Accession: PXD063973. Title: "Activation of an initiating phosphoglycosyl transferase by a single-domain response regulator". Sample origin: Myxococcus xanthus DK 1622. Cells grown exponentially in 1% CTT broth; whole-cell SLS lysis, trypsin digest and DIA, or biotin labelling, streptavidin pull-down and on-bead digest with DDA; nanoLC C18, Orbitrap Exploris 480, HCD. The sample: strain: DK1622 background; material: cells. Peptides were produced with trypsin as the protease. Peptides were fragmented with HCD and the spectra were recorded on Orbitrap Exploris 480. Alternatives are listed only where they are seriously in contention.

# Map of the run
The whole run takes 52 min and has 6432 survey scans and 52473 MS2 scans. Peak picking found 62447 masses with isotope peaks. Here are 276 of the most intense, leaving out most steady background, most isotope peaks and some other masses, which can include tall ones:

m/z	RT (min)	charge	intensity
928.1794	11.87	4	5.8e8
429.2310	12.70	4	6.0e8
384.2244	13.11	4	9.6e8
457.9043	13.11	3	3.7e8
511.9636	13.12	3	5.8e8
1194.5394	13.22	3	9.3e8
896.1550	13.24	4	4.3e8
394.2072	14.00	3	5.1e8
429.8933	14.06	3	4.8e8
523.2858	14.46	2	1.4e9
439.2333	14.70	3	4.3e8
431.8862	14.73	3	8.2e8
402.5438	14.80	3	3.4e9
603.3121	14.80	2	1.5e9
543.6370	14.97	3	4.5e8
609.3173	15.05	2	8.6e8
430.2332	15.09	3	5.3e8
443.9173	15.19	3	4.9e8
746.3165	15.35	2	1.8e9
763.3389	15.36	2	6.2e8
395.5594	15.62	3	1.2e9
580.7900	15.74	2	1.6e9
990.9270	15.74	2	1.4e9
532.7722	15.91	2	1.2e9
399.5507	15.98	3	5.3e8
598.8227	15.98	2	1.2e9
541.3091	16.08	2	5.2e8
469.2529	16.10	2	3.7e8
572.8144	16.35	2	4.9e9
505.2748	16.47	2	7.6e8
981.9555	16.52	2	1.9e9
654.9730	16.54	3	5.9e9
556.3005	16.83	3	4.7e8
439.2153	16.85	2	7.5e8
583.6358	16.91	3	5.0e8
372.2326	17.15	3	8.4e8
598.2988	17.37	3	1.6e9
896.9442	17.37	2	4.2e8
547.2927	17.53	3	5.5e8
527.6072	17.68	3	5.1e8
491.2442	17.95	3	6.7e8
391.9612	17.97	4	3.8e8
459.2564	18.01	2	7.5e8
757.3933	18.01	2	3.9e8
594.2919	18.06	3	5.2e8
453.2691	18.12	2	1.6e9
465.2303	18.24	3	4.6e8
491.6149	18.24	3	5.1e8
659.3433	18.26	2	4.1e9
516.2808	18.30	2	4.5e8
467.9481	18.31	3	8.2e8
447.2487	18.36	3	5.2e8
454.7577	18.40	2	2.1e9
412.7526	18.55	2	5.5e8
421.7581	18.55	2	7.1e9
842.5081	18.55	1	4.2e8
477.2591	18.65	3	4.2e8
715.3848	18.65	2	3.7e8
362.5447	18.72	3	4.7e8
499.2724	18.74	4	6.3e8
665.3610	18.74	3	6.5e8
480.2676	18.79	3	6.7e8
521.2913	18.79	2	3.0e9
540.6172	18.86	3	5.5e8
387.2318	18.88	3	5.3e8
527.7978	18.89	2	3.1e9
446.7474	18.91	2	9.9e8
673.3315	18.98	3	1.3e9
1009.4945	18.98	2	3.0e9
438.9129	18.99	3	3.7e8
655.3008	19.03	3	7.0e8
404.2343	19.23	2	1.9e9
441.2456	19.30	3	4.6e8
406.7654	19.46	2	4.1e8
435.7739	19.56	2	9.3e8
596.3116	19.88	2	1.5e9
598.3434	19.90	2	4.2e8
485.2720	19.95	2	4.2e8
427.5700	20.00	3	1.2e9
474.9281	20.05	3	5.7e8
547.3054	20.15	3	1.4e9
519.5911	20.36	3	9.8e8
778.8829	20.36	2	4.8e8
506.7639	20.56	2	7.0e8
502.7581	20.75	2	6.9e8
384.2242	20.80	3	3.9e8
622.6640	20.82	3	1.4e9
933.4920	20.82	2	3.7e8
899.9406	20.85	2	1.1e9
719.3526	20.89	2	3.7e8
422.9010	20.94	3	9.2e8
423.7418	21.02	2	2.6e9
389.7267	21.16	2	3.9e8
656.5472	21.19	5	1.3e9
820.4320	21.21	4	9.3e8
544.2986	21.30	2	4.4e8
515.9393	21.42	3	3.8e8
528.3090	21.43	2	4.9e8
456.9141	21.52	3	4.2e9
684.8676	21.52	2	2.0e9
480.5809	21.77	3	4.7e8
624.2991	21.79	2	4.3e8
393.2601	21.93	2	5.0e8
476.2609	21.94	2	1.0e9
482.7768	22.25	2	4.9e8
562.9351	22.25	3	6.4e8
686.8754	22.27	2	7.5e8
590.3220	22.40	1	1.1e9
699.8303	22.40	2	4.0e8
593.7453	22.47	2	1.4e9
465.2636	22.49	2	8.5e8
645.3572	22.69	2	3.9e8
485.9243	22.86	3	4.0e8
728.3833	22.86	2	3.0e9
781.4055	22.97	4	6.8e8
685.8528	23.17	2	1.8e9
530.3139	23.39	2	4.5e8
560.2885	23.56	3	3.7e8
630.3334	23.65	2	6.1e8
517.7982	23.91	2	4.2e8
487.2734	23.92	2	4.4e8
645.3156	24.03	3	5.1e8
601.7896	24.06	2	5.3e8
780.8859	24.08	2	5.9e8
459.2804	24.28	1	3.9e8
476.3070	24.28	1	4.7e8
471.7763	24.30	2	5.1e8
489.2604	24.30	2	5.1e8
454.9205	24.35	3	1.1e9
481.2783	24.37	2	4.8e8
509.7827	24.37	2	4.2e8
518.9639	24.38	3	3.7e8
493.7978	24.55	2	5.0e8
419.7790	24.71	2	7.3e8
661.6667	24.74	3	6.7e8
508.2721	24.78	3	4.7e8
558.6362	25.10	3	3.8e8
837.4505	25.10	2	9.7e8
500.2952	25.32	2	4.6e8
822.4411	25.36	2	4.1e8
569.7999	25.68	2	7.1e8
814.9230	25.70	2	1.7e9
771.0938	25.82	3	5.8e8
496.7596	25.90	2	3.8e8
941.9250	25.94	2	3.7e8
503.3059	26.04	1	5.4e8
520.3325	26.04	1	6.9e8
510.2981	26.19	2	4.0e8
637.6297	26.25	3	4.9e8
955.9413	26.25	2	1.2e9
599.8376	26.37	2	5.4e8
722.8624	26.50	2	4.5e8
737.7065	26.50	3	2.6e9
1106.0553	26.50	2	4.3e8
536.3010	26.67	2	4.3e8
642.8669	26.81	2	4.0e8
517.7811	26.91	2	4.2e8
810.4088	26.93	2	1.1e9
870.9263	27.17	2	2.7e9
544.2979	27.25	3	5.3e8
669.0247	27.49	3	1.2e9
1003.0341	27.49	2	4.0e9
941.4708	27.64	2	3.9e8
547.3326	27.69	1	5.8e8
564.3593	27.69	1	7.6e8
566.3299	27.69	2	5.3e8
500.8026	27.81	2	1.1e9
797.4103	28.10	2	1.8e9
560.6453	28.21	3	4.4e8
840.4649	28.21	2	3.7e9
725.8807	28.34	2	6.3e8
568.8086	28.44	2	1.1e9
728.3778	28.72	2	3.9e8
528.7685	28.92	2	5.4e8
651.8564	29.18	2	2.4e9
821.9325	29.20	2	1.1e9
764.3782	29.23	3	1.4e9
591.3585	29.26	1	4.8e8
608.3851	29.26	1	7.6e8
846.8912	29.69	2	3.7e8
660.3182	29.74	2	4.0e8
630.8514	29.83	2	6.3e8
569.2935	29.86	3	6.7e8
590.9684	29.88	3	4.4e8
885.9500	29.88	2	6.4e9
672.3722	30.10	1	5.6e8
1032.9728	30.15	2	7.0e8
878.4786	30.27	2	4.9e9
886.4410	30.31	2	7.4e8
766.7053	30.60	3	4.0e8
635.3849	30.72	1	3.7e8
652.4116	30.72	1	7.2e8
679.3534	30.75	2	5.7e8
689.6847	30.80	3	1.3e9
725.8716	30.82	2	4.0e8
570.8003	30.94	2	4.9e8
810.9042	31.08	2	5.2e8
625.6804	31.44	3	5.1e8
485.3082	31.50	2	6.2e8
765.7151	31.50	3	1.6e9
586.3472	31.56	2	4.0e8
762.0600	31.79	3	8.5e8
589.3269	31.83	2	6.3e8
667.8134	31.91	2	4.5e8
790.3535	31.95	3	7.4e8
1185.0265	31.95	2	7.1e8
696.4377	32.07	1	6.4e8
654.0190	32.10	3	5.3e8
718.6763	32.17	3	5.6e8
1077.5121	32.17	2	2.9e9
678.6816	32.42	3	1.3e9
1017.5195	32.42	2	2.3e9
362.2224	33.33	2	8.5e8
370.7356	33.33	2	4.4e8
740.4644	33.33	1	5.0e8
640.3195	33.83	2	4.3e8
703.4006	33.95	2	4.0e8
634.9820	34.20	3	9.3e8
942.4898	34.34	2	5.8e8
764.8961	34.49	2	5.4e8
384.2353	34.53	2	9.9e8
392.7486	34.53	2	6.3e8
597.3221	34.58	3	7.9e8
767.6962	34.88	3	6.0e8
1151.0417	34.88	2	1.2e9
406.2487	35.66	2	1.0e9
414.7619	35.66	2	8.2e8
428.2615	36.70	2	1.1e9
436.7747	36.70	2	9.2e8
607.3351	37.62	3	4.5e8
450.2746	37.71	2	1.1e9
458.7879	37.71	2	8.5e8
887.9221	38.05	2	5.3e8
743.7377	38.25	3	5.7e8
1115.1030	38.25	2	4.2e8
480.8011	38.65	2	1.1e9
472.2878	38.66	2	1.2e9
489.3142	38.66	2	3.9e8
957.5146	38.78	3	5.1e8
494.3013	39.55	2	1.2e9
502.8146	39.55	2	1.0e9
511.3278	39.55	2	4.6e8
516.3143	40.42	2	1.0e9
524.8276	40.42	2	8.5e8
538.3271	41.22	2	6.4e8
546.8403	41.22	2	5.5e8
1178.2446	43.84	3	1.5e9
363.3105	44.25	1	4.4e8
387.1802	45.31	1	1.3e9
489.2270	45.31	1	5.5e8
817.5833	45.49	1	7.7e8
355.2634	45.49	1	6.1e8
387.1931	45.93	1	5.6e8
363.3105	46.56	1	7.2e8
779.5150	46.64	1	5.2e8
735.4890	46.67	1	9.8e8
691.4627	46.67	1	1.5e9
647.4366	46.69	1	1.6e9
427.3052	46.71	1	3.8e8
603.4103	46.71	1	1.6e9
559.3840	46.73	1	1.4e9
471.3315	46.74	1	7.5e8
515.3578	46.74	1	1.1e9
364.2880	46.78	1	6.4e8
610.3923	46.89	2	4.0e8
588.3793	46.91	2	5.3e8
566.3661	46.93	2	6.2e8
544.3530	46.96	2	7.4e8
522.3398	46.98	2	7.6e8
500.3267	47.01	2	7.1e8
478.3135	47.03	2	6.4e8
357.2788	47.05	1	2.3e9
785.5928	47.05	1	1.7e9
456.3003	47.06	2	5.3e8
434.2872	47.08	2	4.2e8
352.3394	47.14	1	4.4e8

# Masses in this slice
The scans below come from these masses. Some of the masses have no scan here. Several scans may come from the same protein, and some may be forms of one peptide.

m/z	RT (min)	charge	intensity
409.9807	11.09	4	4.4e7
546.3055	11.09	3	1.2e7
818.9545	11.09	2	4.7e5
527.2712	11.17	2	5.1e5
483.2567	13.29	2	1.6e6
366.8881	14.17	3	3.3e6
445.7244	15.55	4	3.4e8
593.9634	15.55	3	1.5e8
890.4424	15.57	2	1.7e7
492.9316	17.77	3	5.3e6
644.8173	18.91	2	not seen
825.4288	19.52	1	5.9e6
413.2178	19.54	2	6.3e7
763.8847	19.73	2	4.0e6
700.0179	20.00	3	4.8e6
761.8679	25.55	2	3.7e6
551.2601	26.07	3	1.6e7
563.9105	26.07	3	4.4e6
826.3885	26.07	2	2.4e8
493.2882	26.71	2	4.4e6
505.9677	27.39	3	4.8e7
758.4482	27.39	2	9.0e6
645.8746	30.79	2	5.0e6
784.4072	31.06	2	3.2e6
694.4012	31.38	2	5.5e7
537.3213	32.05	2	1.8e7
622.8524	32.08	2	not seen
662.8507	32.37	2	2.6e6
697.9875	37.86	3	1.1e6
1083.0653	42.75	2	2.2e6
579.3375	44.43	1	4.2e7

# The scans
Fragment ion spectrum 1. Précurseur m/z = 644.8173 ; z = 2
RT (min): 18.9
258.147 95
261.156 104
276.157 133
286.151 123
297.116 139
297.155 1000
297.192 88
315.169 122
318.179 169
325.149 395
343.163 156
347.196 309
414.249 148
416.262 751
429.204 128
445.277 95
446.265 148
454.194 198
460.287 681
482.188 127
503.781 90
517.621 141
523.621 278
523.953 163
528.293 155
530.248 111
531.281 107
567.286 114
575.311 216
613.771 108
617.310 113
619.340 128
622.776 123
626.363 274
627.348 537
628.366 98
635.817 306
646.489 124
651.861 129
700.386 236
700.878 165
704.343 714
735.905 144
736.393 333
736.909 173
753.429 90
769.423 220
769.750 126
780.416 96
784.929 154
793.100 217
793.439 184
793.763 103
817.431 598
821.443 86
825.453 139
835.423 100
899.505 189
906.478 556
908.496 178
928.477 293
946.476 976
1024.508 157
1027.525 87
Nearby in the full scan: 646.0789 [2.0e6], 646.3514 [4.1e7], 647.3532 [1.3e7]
Peak assignments: 276.157 y2 +EK | 347.196 y3 +A | 446.265 y4 +V | 575.311 y5 +E | 704.343 y6 +E | 817.431 y7 +I | 946.476 y8 +E | 343.163 b4 | 258.147 y2-H2O | 928.477 y8-H2O | 1027.525 y9-H2O | 325.149 b4-H2O | 454.194 b5-H2O | 567.286 b6-H2O | 315.169 a4 | 635.817 parent-H2O²⁺ | 429.204 int EEVA
Proposed peptide: EGGVEIEEVAEK
Conf.: confident, 99%
Could also be: none

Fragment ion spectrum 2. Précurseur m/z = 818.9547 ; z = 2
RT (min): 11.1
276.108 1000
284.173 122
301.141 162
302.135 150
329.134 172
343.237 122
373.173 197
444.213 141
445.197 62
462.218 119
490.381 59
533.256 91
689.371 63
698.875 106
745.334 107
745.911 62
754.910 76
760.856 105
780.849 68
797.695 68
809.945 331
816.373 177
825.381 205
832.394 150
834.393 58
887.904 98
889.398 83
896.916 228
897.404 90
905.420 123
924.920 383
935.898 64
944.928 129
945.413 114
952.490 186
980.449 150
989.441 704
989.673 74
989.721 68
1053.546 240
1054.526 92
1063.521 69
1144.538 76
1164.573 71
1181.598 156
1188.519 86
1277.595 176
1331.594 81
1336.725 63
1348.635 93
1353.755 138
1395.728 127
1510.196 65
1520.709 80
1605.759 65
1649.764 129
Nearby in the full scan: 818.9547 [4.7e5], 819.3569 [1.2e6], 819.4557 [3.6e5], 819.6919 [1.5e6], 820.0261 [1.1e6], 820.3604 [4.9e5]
Peak assignments: 284.173 y2 +HK | 952.490 y9 | 1053.546 y10 +T | 1181.598 y11 +Q | 1395.728 y13 +TI | 343.237 b3 +LKT | 1353.755 b13 | 745.911 b14²⁺ +H | 1164.573 y11-NH3 | 689.371 y13-H2O²⁺ | 1336.725 b13-NH3 | 809.945 parent-H2O²⁺
Proposed peptide: LKTIQTGPEGQTVHK
Conf.: confident, 99%
Could also be: none

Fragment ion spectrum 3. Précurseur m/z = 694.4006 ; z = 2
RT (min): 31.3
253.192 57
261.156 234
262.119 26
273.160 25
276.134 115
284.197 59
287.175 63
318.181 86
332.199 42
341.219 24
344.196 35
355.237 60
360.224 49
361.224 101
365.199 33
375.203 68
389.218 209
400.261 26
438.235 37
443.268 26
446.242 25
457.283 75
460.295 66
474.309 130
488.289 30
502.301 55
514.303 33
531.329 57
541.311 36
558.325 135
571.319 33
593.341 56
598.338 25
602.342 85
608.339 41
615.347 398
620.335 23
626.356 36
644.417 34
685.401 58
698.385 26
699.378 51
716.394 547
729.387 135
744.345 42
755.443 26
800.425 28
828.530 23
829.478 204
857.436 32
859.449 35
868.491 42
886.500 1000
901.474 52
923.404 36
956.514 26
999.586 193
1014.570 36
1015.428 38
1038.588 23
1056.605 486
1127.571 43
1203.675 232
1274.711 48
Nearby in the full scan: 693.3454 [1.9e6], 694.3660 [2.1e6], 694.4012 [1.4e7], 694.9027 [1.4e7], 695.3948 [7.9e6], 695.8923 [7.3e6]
Peak assignments: 261.156 y2 +NK | 360.224 y3 +V | 558.325 y5 +PT | 615.347 y6 +G | 716.394 y7 +T | 829.478 y8 +L | 886.500 y9 +G | 999.586 y10 +L | 1056.605 y11 +G | 1203.675 y12 +F | 602.342 y12²⁺ | 1274.711 y13 +A | 332.199 b3 +LAF | 389.218 b4 +G | 502.301 b5 +L | 698.385 y7-H2O | 868.491 y9-H2O | 1038.588 y11-H2O | 593.341 y12-H2O²⁺ | 541.311 b6-H2O | 755.443 b8-H2O | 361.224 a4 | 474.309 a5 | 685.401 parent-H2O²⁺ | 276.134 int AFG | 284.197 int LGL | 318.181 int FGL | 341.219 int GLGL | 375.203 int FGLG
Proposed peptide: LAFGLGLTGPTVNK
Conf.: confident, 99%
Could also be: none

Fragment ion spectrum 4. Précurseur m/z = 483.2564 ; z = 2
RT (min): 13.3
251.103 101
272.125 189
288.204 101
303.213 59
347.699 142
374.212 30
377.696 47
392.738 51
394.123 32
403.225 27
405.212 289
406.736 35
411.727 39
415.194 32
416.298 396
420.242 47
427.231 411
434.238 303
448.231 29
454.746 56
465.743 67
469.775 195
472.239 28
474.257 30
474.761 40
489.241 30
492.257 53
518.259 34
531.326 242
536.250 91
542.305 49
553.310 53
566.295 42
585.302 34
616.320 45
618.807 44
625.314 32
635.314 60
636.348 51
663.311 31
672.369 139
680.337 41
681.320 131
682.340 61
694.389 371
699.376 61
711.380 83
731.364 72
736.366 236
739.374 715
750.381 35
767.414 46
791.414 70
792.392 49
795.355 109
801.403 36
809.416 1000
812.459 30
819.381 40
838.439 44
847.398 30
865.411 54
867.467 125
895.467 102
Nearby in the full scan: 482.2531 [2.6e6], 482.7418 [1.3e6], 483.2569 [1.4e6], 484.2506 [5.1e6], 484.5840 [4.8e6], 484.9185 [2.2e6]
Peak assignments: -
Proposed peptide: no confident match

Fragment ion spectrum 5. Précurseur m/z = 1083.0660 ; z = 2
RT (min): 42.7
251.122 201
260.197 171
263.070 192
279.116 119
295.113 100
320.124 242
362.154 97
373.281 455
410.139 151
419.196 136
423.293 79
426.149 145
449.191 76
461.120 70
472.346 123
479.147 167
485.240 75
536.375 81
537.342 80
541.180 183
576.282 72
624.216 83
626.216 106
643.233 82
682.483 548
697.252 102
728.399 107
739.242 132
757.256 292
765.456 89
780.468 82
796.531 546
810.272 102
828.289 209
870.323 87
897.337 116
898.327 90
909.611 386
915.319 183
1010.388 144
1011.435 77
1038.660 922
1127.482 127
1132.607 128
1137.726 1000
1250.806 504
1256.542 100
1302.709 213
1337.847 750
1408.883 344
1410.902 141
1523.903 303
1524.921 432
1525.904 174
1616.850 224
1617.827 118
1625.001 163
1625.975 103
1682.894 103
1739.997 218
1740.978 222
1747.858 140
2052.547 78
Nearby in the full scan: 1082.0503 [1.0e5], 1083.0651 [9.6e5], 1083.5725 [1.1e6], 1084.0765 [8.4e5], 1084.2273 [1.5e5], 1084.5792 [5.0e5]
Peak assignments: 260.197 y2 +LK | 373.281 y3 +I | 472.346 y4 +V | 682.483 y6 +PL | 796.531 y7 +N | 909.611 y8 +I | 1038.660 y9 +E | 1137.726 y10 +V | 1250.806 y11 +L | 1337.847 y12 +S | 1408.883 y13 +A | 1523.903 y14 +D | 1739.997 y16 +DT | 295.113 b2 +M[+15.9949]F | 426.149 b3 +M | 541.180 b4 +D | 757.256 b6 +TD | 828.289 b7 +A | 915.319 b8 +S | 1127.482 b10 +LV | 1256.542 b11 +E | 362.154 b3-CH4SO | 624.216 b5-H2O | 739.242 b6-H2O | 810.272 b7-H2O | 1010.388 b9-H2O | 251.122 int FM-CO | 279.116 int FM
Proposed peptide: M[+15.9949]FMDTDASLVEINPLVILK
Conf.: tentative, 50%
Could also be: MFM[+15.9949]DTDASLVEINPLVILK (tentative, 50%)
Positional isomers that this scan does not fully resolve.

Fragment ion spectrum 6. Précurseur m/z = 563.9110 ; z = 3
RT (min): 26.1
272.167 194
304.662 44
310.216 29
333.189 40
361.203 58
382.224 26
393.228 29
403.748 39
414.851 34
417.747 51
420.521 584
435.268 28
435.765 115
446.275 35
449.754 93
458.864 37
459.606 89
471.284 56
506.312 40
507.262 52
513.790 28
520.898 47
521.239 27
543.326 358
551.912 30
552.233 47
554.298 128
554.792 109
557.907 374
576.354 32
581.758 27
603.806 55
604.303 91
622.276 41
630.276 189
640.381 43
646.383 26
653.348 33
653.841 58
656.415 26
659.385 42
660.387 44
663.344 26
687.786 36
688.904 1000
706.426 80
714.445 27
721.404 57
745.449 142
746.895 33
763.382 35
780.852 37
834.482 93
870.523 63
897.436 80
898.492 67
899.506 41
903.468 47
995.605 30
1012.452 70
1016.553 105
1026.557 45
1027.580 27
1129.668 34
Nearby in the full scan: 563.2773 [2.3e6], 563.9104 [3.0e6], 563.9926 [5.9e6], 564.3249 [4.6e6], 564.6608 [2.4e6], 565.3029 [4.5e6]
Peak assignments: 507.262 y4 | 581.758 y10²⁺ | 630.276 y11²⁺ +P | 687.786 y12²⁺ +D | 458.864 y12³⁺ | 780.852 y14²⁺ +SV | 520.898 y14³⁺ | 557.907 parent-H2O³⁺
Proposed peptide: ESVDPAVGFQDFQGR with a calcium ion in place of two protons (+37.947 Da) (unlocalised)
Conf.: doubtful, 30%
Could also be: none

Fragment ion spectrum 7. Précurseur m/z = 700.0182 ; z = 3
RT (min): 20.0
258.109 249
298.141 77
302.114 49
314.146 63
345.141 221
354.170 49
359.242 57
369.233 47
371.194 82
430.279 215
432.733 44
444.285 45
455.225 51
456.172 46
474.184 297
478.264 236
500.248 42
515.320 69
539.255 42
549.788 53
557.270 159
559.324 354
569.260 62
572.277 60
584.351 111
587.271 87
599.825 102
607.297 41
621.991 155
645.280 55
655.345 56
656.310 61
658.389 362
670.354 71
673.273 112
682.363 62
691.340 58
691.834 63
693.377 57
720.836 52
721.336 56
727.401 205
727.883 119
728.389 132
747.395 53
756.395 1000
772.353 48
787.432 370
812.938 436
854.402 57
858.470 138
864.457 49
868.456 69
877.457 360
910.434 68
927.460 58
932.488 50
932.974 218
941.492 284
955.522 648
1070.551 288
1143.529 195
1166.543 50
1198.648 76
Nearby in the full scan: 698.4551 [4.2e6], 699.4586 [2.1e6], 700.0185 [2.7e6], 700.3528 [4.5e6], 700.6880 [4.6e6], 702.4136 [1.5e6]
Peak assignments: 359.242 y3 +LAR | 430.279 y4 +A | 559.324 y5 +E | 658.389 y6 +V | 787.432 y7 +E | 858.470 y8 +A | 955.522 y9 +P | 478.264 y9²⁺ | 1070.551 y10 +D | 1198.648 y11 +K | 599.825 y11²⁺ | 727.883 y14²⁺ +GAQ | 756.395 y15²⁺ +G | 812.938 y16²⁺ +L | 877.457 y17²⁺ +E | 941.492 y18²⁺ +Q | 345.141 b3 +SEQ | 474.184 b4 +E | 587.271 b5 +L | 772.353 b8 +GGA | 1143.529 b11 +QKD | 656.310 b13²⁺ +PA | 720.836 b14²⁺ +E | 655.345 y12-NH3²⁺ | 747.395 y15-H2O²⁺ | 868.456 y17-H2O²⁺ | 932.488 y18-H2O²⁺ | 932.974 y18-NH3²⁺ | 456.172 b4-H2O | 569.260 b5-H2O | 258.109 int EQ | 298.141 int PAE | 314.146 int GGAQ | 371.194 int QEL | 721.336 b14²⁺ M+1 | 728.389 y14²⁺ M+1
Proposed peptide: SEQELGGAQKDPAEVEALAR
Conf.: confident, 99%
Could also be: none

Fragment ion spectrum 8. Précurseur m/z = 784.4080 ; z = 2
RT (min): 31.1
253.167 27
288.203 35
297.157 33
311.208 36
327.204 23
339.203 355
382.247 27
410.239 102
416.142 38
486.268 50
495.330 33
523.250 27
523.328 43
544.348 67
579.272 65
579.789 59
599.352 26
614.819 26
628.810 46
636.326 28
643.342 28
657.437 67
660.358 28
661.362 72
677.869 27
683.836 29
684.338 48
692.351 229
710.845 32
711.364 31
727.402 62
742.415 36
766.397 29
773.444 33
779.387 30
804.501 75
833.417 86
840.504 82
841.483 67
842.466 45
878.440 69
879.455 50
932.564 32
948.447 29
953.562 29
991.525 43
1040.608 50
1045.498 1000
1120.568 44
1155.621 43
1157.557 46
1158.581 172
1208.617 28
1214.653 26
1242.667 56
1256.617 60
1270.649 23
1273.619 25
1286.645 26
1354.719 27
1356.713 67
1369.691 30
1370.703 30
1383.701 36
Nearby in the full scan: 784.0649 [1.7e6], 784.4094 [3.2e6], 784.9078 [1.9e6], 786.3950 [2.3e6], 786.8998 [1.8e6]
Peak assignments: 288.203 y2 +LR | 661.362 y5 +MLE | 833.417 y7 +GD | 948.447 y8 +D | 1045.498 y9 +P | 523.250 y9²⁺ | 1158.581 y10 +I | 579.789 y10²⁺ | 1286.645 y11 +Q | 1383.701 y12 +P | 692.351 y12²⁺ | 410.239 b4 | 523.328 b5 +I | 683.836 y12-NH3²⁺ | 382.247 a4 | 495.330 a5 | 297.157 int APQ | 339.203 int PQI
Proposed peptide: IAPQIPDGDMLELR
Conf.: confident, 99%
Could also be: none

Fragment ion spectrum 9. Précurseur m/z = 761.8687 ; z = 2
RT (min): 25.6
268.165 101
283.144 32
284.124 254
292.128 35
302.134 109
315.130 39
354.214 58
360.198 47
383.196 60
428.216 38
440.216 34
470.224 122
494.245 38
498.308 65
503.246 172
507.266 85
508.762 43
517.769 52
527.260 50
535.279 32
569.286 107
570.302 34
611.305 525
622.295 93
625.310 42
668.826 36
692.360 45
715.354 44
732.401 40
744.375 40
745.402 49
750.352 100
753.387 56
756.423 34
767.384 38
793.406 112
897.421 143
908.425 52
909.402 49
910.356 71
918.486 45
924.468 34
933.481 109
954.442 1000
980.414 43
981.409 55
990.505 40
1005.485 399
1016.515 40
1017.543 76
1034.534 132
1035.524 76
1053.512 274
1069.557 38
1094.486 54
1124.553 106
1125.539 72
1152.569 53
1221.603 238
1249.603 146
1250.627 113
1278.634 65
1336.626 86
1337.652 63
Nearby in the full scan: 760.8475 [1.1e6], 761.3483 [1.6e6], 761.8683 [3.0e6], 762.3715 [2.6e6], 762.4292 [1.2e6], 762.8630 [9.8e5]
Peak assignments: 360.198 y3 +QGR | 507.266 y4 +F | 622.295 y5 +D | 750.352 y6 +Q | 897.421 y7 +F | 954.442 y8 +G | 1053.512 y9 +V | 527.260 y9²⁺ | 1124.553 y10 +A | 1221.603 y11 +P | 611.305 y11²⁺ | 1336.626 y12 +D | 668.826 y12²⁺ | 302.134 b3 +SVD | 470.224 b5 +PA | 569.286 b6 +V | 284.124 b3-H2O | 268.165 int PAV
Proposed peptide: SVDPAVGFQDFQGR
Conf.: confident, 99%
Could also be: none

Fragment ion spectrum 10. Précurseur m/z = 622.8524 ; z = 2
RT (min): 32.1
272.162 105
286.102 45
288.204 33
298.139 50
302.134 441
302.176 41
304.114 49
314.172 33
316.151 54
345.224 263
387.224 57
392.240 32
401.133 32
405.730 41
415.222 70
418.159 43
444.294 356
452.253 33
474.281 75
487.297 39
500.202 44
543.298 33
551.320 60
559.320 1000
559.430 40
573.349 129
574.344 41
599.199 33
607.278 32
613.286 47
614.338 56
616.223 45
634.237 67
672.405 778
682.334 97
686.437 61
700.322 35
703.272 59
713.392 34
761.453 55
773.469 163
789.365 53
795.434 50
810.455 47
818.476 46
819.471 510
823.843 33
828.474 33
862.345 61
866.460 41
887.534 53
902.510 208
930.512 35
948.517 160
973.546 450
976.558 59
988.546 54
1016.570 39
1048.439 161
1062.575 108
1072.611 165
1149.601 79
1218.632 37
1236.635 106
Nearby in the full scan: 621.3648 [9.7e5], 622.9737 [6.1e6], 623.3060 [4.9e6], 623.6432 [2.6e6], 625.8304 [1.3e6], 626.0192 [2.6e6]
Peak assignments: 288.204 y2 +LR | 474.281 y3 +W | 573.349 y4 +V | 686.437 y5 +L | 773.469 y6 +S | 902.510 y7 +E | 973.546 y8 +A | 1072.611 y9 +V | 272.162 b3 +TAV | 614.338 parent-NH3²⁺
Proposed peptide: TAVAESLVWLR
Conf.: confident, 99%
Could also be: none
Further peaks fit a co-eluting peptide: SVDISESSNEFLDVVAR, charge 3, m/z 622.97; its peaks: 302.134 b3 | 345.224 y3 | 415.222 b4 | 444.294 y4 | 559.320 y5 | 672.405 y6 | 819.471 y7 | 948.517 y8 | 1048.439 b10

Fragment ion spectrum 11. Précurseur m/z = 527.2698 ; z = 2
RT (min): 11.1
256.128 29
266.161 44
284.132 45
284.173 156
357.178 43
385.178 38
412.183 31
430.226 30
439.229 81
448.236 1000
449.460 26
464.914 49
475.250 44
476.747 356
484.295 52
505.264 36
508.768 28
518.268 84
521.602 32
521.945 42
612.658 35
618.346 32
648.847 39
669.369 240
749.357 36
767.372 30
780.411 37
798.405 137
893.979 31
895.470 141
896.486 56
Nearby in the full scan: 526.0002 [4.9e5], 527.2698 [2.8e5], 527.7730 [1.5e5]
Peak assignments: 284.173 y2 +HK | 484.295 y4 +TV | 669.369 y6 +GQ | 798.405 y7 +E | 895.470 y8 +P | 448.236 y8²⁺ | 476.747 y9²⁺ +G | 256.128 b3 +TGP | 385.178 b4 +E | 266.161 y2-H2O | 780.411 y7-H2O | 439.229 y8-H2O²⁺ | 357.178 a4 | 518.268 parent-H2O²⁺ | 412.183 int PEGQ
Proposed peptide: TGPEGQTVHK
Conf.: confident, 99%
Could also be: none

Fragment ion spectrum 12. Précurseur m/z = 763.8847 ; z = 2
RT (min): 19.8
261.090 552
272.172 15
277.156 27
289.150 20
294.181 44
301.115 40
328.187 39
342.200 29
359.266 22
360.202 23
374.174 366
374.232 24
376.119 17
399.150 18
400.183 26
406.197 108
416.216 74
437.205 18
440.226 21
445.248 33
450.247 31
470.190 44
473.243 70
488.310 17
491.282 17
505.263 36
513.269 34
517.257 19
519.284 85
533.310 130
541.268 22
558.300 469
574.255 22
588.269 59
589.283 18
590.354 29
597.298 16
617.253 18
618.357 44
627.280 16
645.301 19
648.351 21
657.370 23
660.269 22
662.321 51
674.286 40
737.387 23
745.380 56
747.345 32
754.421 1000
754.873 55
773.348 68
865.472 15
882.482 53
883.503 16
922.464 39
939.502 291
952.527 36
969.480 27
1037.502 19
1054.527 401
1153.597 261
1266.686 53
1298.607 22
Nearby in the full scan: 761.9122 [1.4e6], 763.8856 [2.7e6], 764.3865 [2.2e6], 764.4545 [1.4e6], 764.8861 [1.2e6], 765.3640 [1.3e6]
Peak assignments: 360.202 y3 +GQR | 558.300 y5 +PT | 657.370 y6 +V | 754.421 y7 +P | 882.482 y8 +Q | 939.502 y9 +G | 1054.527 y10 +D | 1153.597 y11 +V | 1266.686 y12 +I | 261.090 b2 +ME | 374.174 b3 +I | 473.243 b4 +V | 588.269 b5 +D | 773.348 b7 +GQ | 969.480 b9 +PV | 541.268 y5-NH3 | 737.387 y7-NH3 | 1037.502 y10-NH3 | 627.280 b6-H2O | 445.248 a4 | 754.873 parent-H2O²⁺ | 294.181 int PVP | 301.115 int DGQ | 328.187 int IVD | 342.200 int EIV | 400.183 int VDGQ
Proposed peptide: MEIVDGQPVPTGQR
Conf.: confident, 99%
Could also be: none

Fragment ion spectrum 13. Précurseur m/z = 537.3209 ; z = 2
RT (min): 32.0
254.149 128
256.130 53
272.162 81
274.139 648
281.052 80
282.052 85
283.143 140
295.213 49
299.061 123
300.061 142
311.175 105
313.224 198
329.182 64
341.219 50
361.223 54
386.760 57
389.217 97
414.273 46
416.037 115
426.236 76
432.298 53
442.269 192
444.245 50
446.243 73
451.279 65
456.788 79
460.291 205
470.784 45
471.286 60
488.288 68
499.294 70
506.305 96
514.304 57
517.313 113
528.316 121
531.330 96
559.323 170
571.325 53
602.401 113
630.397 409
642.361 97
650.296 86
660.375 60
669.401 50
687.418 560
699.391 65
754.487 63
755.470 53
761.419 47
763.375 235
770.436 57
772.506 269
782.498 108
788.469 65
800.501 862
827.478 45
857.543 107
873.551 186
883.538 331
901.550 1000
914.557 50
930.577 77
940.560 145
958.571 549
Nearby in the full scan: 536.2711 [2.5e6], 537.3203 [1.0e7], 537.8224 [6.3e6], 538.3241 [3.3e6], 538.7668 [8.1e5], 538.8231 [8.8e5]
Peak assignments: 274.139 y3 +TGP | 444.245 y5 +GL | 761.419 y8 +FGL | 313.224 b3 +KLA | 460.291 b4 +F | 517.313 b5 +G | 630.397 b6 +L | 687.418 b7 +G | 800.501 b8 +L | 901.550 b9 +T | 451.279 b9²⁺ | 958.571 b10 +G | 256.130 y3-H2O | 426.236 y5-H2O | 295.213 b3-H2O | 669.401 b7-H2O | 782.498 b8-H2O | 883.538 b9-H2O | 442.269 b9-H2O²⁺ | 940.560 b10-H2O | 470.784 b10-H2O²⁺ | 432.298 a4 | 602.401 a6 | 772.506 a8 | 873.551 a9 | 930.577 a10 | 528.316 parent-H2O²⁺ | 254.149 int GLT-H2O | 272.162 int GLT | 329.182 int GLTG | 341.219 int GLGL | 389.217 int LAFG
Proposed peptide: KLAFGLGLTGP
Conf.: confident, 99%
Could also be: none

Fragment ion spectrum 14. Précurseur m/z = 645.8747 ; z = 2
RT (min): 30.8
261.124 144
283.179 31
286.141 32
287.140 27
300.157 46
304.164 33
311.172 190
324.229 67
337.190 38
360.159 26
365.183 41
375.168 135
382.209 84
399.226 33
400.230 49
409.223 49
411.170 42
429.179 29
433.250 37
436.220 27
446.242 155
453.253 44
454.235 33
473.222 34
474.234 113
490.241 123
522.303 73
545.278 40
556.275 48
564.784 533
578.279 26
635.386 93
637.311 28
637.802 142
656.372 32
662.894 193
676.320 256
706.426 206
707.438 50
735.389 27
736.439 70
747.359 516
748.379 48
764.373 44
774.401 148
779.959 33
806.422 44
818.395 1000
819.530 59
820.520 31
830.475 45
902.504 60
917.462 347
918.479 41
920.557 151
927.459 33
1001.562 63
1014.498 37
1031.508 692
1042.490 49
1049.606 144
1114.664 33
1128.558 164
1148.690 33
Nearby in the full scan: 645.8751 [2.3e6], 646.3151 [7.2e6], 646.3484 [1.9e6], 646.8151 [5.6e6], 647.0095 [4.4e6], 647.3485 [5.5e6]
Peak assignments: 409.223 y3 +AYR | 522.303 y4 +I | 635.386 y5 +I | 706.426 y6 +A | 920.557 y8 +TL | 1049.606 y9 +E | 1148.690 y10 +V | 656.372 b7 | 454.235 b5-H2O
Proposed peptide: AAVETLAIIAYR
Conf.: fairly confident, 90%
Could also be: none
Further peaks fit a co-eluting peptide: YPNVAAWWER, charge 2, m/z 646.31; its peaks: 261.124 b2 | 304.164 y2 | 375.168 b3 | 474.234 b4 | 490.241 y3 | 545.278 b5 | 676.320 y4 | 747.359 y5 | 818.395 y6 | 917.462 y7 | 1031.508 y8 | 1128.558 y9

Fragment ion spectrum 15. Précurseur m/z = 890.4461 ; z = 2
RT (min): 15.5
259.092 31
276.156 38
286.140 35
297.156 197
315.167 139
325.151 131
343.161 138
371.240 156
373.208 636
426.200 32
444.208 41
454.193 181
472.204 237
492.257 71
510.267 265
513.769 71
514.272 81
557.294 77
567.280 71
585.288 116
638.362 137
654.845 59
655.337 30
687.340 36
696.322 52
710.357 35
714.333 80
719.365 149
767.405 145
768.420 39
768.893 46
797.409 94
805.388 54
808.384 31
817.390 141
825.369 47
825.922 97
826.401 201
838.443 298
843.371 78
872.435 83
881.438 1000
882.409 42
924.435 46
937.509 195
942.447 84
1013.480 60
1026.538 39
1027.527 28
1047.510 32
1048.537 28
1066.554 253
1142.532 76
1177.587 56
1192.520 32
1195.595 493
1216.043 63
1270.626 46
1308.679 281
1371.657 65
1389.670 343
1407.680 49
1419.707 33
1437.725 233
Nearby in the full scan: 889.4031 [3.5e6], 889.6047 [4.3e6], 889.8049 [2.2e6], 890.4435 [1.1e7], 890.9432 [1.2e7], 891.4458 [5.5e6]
Against scan 1, this peptide measures about 491.26 Da heavier. Recurring here: that scan's b4 and y2. Shifted by that mass: scan 1's y3 to 838.443 (y7 here), y4 to 937.509 (y8 here), y5 to 1066.554 (y9 here), y6 to 1195.595 (y10 here), y7 to 1308.679 (y11 here).
Peak assignments: 276.156 y2 +EK | 373.208 y3 +P | 510.267 y4 +H | 638.362 y5 +K | 767.405 y6 +E | 838.443 y7 +A | 937.509 y8 +V | 1066.554 y9 +E | 1195.595 y10 +E | 1308.679 y11 +I | 654.845 y11²⁺ | 1437.725 y12 +E | 719.365 y12²⁺ | 768.893 y13²⁺ +V | 797.409 y14²⁺ +G | 825.922 y15²⁺ +G | 343.161 b4 | 472.204 b5 +E | 585.288 b6 +I | 714.333 b7 +E | 843.371 b8 +E | 942.447 b9 +V | 1013.480 b10 +A | 1142.532 b11 +E | 1270.626 b12 +K | 1407.680 b13 +H | 817.390 b15²⁺ +PE | 492.257 y4-H2O | 1048.537 y9-H2O | 1177.587 y10-H2O | 1419.707 y12-H2O | 710.357 y12-H2O²⁺ | 325.151 b4-H2O | 454.193 b5-H2O | 567.280 b6-H2O | 696.322 b7-H2O | 825.369 b8-H2O | 924.435 b9-H2O | 1389.670 b13-H2O | 808.384 b15-H2O²⁺ | 315.167 a4 | 444.208 a5 | 557.294 a6 | 881.438 parent-H2O²⁺ | 259.092 int EE | 286.140 int GVE
Proposed peptide: EGGVEIEEVAEKHPEK
Conf.: fairly confident, 90%
Could also be: none

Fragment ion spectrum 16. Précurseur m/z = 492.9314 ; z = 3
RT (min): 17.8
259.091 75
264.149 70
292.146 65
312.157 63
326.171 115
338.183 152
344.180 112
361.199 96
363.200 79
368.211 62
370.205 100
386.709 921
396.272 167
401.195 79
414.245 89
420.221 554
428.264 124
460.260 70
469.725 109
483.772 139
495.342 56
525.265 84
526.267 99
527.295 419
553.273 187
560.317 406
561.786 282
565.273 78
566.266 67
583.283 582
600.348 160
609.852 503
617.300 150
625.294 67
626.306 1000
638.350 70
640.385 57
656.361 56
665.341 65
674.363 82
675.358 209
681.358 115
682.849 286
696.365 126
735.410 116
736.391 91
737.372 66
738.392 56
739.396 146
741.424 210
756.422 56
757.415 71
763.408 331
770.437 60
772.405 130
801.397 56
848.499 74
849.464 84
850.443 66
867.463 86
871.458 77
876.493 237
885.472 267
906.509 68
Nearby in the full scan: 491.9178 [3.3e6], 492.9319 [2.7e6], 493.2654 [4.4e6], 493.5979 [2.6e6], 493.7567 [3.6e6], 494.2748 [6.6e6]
Peak assignments: 363.200 y3 +TSR | 420.221 y4 +G | 583.283 y5 +Y | 292.146 y5²⁺ | 696.365 y6 +L | 906.509 y8 +PI | 560.317 y10²⁺ +GR | 609.852 y11²⁺ +V | 674.363 y12²⁺ +E | 259.091 b2 +EE | 565.273 y5-H2O | 566.266 y5-NH3 | 553.273 b5-H2O | 763.408 b7-H2O | 876.493 b8-H2O
Proposed peptide: EEVGRPILYGTSR
Conf.: confident, 99%
Could also be: none

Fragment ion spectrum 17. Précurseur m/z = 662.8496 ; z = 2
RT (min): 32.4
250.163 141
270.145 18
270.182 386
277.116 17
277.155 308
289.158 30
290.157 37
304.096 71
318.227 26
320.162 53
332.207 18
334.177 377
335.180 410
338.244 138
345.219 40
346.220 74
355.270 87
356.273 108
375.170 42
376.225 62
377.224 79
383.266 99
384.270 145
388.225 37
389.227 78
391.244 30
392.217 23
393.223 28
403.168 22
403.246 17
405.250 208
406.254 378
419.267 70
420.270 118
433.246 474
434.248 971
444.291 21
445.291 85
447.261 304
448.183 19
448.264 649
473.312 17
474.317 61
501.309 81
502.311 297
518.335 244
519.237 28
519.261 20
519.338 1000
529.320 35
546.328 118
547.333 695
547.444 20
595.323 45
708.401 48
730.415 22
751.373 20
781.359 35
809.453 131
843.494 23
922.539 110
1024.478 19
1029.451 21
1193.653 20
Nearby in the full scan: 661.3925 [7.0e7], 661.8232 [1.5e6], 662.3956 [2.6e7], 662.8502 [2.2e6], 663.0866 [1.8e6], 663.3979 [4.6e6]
Peak assignments: 595.323 y5 | 708.401 y6 +I | 809.453 y7 +T | 922.539 y8 +L | 1193.653 y11 +GDV | 304.096 b3 +MGD | 403.168 b4 +V | 375.170 a4
Proposed peptide: MGDVLTITAFTR
Conf.: fairly confident, 90%
Could also be: none

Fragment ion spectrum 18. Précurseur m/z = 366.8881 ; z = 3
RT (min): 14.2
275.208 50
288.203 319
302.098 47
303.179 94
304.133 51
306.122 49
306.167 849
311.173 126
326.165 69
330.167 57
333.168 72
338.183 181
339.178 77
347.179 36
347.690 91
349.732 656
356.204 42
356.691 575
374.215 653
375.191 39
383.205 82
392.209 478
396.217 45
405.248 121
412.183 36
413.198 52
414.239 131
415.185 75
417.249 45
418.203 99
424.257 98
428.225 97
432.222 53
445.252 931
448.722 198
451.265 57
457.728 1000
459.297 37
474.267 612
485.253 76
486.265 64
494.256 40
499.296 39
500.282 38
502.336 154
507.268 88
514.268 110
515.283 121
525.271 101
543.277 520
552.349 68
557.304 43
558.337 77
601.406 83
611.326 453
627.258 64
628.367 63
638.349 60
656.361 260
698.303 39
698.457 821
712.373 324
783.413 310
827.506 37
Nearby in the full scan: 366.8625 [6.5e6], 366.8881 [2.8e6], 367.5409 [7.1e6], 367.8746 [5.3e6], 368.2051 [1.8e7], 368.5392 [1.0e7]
Peak assignments: 275.208 y2 +KK | 502.336 y4 +NI | 601.406 y5 +V | 698.457 y6 +P | 349.732 y6²⁺ | 827.506 y7 +E | 405.248 y7-H2O²⁺
Proposed peptide: ALSEPVNIKK
Conf.: confident, 98%
Could also be: none
Further peaks fit a co-eluting peptide: ALMATHGELR, charge 3, m/z 366.86; its peaks: 288.203 y2 | 417.249 y3 | 474.267 y4 | 611.326 y5 | 712.373 y6 | 783.413 y7

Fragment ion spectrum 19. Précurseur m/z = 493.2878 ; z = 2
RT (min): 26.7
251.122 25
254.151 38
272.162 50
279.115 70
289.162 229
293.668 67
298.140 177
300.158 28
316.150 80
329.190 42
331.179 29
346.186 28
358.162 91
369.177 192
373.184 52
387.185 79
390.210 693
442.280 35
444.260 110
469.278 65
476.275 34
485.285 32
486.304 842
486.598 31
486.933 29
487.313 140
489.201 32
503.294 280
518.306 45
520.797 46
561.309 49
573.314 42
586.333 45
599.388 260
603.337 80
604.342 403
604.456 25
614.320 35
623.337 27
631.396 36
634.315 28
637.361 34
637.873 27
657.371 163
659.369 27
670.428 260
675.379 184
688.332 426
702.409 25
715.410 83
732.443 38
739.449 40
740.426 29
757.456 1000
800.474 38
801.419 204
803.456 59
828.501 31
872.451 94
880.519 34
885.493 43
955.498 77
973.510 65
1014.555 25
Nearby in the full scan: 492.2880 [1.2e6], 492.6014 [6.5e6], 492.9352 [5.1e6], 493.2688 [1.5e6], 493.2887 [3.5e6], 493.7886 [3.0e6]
Peak assignments: 486.304 y4 | 599.388 y5 +L | 670.428 y6 +A | 757.456 y7 +S | 316.150 b3 +DLS | 387.185 b4 +A | 469.278 y4-NH3 | 739.449 y7-H2O | 740.426 y7-NH3 | 298.140 b3-H2O | 369.177 b4-H2O | 254.151 int LSA-H2O | 272.162 int LSA
Proposed peptide: DLSALPTLR
Conf.: confident, 99%
Could also be: none
Further peaks fit a co-eluting peptide: KAMLEDIATLTGGR, charge 3, m/z 492.60; its peaks: 289.162 y3 | 331.179 b3 | 390.210 y4 | 503.294 y5 | 604.342 y6 | 675.379 y7 | 688.332 b6 | 801.419 b7 | 872.451 b8

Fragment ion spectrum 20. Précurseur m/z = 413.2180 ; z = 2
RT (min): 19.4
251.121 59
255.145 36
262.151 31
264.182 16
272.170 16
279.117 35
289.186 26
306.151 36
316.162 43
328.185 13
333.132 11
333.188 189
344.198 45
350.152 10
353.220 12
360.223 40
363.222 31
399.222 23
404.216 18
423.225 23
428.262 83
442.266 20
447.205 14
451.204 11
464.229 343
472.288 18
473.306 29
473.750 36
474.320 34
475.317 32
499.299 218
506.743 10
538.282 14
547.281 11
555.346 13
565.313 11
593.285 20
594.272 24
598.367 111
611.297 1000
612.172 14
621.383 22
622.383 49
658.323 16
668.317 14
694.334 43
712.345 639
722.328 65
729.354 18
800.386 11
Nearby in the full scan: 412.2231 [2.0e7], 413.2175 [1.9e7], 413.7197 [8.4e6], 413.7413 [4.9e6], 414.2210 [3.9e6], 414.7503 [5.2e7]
Peak assignments: 262.151 y2 +SR | 333.188 y3 +A | 464.229 y4 +M | 611.297 y5 +F | 306.151 y5²⁺ | 712.345 y6 +T | 316.162 y3-NH3 | 447.205 y4-NH3 | 593.285 y5-H2O | 594.272 y5-NH3 | 694.334 y6-H2O | 344.198 b3-H2O | 404.216 parent-H2O²⁺ | 251.121 int FM-CO | 279.117 int FM | 350.152 int FMA | 451.204 int TFMA
Proposed peptide: ITFMASR
Conf.: confident, 99%
Could also be: none
Further peaks fit a co-eluting peptide: DLVAGVPR, charge 2, m/z 413.74; its peaks: 272.170 y2 | 328.185 b3 | 399.222 b4 | 428.262 y4 | 499.299 y5 | 598.367 y6

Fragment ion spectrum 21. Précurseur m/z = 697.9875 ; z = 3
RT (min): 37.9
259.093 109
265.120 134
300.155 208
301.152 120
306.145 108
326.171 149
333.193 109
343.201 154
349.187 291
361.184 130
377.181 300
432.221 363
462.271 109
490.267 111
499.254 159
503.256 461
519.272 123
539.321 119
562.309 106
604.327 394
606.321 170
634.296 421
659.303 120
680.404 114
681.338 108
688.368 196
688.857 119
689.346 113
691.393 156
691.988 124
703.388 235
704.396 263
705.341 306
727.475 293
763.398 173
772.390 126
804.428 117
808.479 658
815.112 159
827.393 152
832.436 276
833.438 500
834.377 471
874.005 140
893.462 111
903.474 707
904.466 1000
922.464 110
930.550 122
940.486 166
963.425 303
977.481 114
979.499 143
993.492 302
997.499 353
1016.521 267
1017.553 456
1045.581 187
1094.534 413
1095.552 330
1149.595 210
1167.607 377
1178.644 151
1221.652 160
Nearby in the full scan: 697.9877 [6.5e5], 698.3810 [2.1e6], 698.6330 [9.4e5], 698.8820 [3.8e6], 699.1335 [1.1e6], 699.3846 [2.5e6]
Peak assignments: 361.184 y3 +ADR | 432.221 y4 +A | 503.256 y5 +A | 634.296 y6 +M | 705.341 y7 +A | 834.377 y8 +E | 963.425 y9 +E | 301.152 b4 | 659.303 b8 | 772.390 b9 +L | 691.988 parent-H2O³⁺
Proposed peptide: SAAASEAALEDLEEAMAAADR
Conf.: confident, 99%
Could also be: none
Further peaks fit a co-eluting peptide: ATGFIAEVGAMLGR, charge 2, m/z 696.87; its peaks: 377.181 b4 | 490.267 b5 | 604.327 y6 | 832.436 y8 | 903.474 y9

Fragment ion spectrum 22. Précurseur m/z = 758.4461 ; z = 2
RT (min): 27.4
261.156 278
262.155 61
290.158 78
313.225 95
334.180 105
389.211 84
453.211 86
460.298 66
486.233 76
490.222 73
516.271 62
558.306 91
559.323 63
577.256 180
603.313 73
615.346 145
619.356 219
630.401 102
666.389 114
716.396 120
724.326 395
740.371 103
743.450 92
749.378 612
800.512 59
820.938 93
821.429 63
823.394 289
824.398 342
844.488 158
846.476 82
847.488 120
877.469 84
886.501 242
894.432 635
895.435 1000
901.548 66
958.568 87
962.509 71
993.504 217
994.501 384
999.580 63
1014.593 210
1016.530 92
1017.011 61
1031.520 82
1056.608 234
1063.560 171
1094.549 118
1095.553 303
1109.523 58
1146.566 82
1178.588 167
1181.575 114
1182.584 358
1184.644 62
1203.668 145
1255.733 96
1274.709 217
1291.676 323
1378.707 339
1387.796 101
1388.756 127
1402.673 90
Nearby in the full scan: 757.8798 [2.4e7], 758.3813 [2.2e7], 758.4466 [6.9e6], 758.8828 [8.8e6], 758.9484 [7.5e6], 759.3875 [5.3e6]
Relative to scan 3, this peptide measures about 128.09 Da heavier. Recurring here: that scan's y2, y6, y7, y9, y10, y11, y12 and y13. Moved by the same mass: that scan's b3 to 460.298 (b4 here), b5 to 630.401 (b6 here).
Peak assignments: 261.156 y2 +NK | 615.346 y6 | 716.396 y7 +T | 886.501 y9 +GL | 999.580 y10 +L | 1056.608 y11 +G | 1203.668 y12 +F | 1274.709 y13 +A | 1387.796 y14 +L | 313.225 b3 +KLA | 460.298 b4 +F | 630.401 b6 +GL | 800.512 b8 +GL | 901.548 b9 +T | 958.568 b10 +G | 1255.733 b13 +PTV
Proposed peptide: KLAFGLGLTGPTVNK
Conf.: confident, 99%
Could also be: none
Further peaks fit a co-eluting peptide: LGYSTVAVFSEADR, charge 2, m/z 757.88; its peaks: 490.222 y4 | 577.256 y5 | 724.326 y6 | 823.394 y7 | 894.432 y8 | 993.504 y9 | 1094.549 y10 | 1181.575 y11

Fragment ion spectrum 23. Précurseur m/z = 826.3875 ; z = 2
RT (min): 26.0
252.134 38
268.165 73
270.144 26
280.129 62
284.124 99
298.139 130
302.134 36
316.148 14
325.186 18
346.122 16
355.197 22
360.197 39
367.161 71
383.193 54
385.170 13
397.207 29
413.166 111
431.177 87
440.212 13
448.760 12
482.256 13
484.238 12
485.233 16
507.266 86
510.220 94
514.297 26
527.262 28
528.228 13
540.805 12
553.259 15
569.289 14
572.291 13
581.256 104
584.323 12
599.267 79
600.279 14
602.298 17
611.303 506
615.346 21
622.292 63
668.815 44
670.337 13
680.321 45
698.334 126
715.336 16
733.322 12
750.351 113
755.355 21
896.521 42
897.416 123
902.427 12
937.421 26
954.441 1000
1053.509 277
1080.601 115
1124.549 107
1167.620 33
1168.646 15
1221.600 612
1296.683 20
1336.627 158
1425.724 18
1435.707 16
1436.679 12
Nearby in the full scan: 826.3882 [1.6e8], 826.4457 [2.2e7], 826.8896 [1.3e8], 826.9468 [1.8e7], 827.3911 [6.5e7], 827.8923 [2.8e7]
Relative to scan 9, this peptide measures about 129.04 Da heavier. Recurring here: that scan's y8, y9, y9²⁺, y10, y11, y11²⁺, y12 and y12²⁺. Moved by the same mass: that scan's b3 to 431.177 (b4 here), b5 to 599.267 (b6 here), b6 to 698.334 (b7 here).
Peak assignments: 360.197 y3 +QGR | 507.266 y4 +F | 622.292 y5 +D | 750.351 y6 +Q | 897.416 y7 +F | 954.441 y8 +G | 1053.509 y9 +V | 527.262 y9²⁺ | 1124.549 y10 +A | 1221.600 y11 +P | 611.303 y11²⁺ | 1336.627 y12 +D | 668.815 y12²⁺ | 1435.707 y13 +V | 316.148 b3 +ESV | 431.177 b4 +D | 528.228 b5 +P | 599.267 b6 +A | 698.334 b7 +V | 755.355 b8 +G | 902.427 b9 +F | 733.322 y6-NH3 | 440.212 y7-H2O²⁺ | 937.421 y8-NH3 | 602.298 y11-H2O²⁺ | 298.139 b3-H2O | 413.166 b4-H2O | 510.220 b5-H2O | 581.256 b6-H2O | 680.321 b7-H2O | 670.337 a7 | 268.165 int PAV | 284.124 int DPA | 302.134 int SVD | 325.186 int PAVG | 383.193 int VDPA
Proposed peptide: ESVDPAVGFQDFQGR
Conf.: confident, 99%
Could also be: none
Further peaks fit a co-eluting peptide: LIEESPSPALTPELR, charge 2, m/z 826.45; its peaks: 514.297 y4 | 572.291 b5 | 615.346 y5 | 896.521 y8 | 1080.601 y10 | 1296.683 y12 | 1425.724 y13

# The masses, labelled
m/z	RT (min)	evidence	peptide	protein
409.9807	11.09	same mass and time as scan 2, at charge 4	LKTIQTGPEGQTVHK	sucC
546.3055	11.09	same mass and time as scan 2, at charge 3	LKTIQTGPEGQTVHK	sucC
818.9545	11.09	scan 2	LKTIQTGPEGQTVHK	sucC
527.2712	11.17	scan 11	TGPEGQTVHK	sucC
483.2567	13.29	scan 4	no label	-
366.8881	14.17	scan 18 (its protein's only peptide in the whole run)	ALSEPVNIKK	Dolichyl-phosphate-mannose-protein mannosyltransferase family protein (Q1D0U9) (rests on one peptide)
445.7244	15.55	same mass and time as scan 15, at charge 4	EGGVEIEEVAEKHPEK	sucC
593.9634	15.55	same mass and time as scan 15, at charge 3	EGGVEIEEVAEKHPEK	sucC
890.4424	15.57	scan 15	EGGVEIEEVAEKHPEK	sucC
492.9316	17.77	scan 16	EEVGRPILYGTSR	scpB
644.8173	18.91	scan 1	EGGVEIEEVAEK	sucC
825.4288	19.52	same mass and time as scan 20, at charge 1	ITFMASR	sucC
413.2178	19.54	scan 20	ITFMASR	sucC
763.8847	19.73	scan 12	MEIVDGQPVPTGQR	ABC transporter, permease protein (Q1D9M4)
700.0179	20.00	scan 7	SEQELGGAQKDPAEVEALAR	ABC transporter, permease protein (Q1D9M4)
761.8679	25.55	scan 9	SVDPAVGFQDFQGR	sucC
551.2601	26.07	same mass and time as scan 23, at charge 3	ESVDPAVGFQDFQGR	sucC
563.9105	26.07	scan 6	ESVDPAVGFQDFQGR with a calcium ion in place of two protons (+37.947 Da) (unlocalised) (only a guess)	sucC, if the peptide is right
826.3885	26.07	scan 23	ESVDPAVGFQDFQGR	sucC
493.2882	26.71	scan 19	DLSALPTLR	scpB
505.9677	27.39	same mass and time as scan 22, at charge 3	KLAFGLGLTGPTVNK	sucC
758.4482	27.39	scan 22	KLAFGLGLTGPTVNK	sucC
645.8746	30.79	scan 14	AAVETLAIIAYR	scpB
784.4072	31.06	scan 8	IAPQIPDGDMLELR	ABC transporter, permease protein (Q1D9M4)
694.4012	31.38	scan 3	LAFGLGLTGPTVNK	sucC
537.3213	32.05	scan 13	KLAFGLGLTGP	sucC
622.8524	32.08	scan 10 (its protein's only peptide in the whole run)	TAVAESLVWLR	peptidoglycan lytic exotransglycosylase (Q1CW02) (rests on one peptide)
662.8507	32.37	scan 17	MGDVLTITAFTR	ABC transporter, permease protein (Q1D9M4)
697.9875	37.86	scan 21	SAAASEAALEDLEEAMAAADR	scpB
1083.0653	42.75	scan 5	M[+15.9949]FMDTDASLVEINPLVILK (site uncertain)	sucC
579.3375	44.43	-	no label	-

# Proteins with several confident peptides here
- Scans 1, 2, 3, 5, 9, 11, 13, 15, 20, 22 and 23: 11 peptides of Succinate--CoA ligase [ADP-forming] subunit beta (sucC, Q1D6I9). These scans cover residues 81-95, 121-143, 147-176 and 187-205 of its 386 residues. Scan 6 may belong here too.
- Scans 7, 8, 12 and 17: 4 peptides of ABC transporter, permease protein (MXAN_2429, Q1D9M4). These scans cover residues 170-189, 214-227, 243-256 and 375-386 of its 702 residues.
- Scans 14, 16, 19 and 21: 4 peptides of Segregation and condensation protein B (scpB, Q1D5Q1). These scans cover residues 163-174, 210-222, 232-240 and 282-302 of its 329 residues.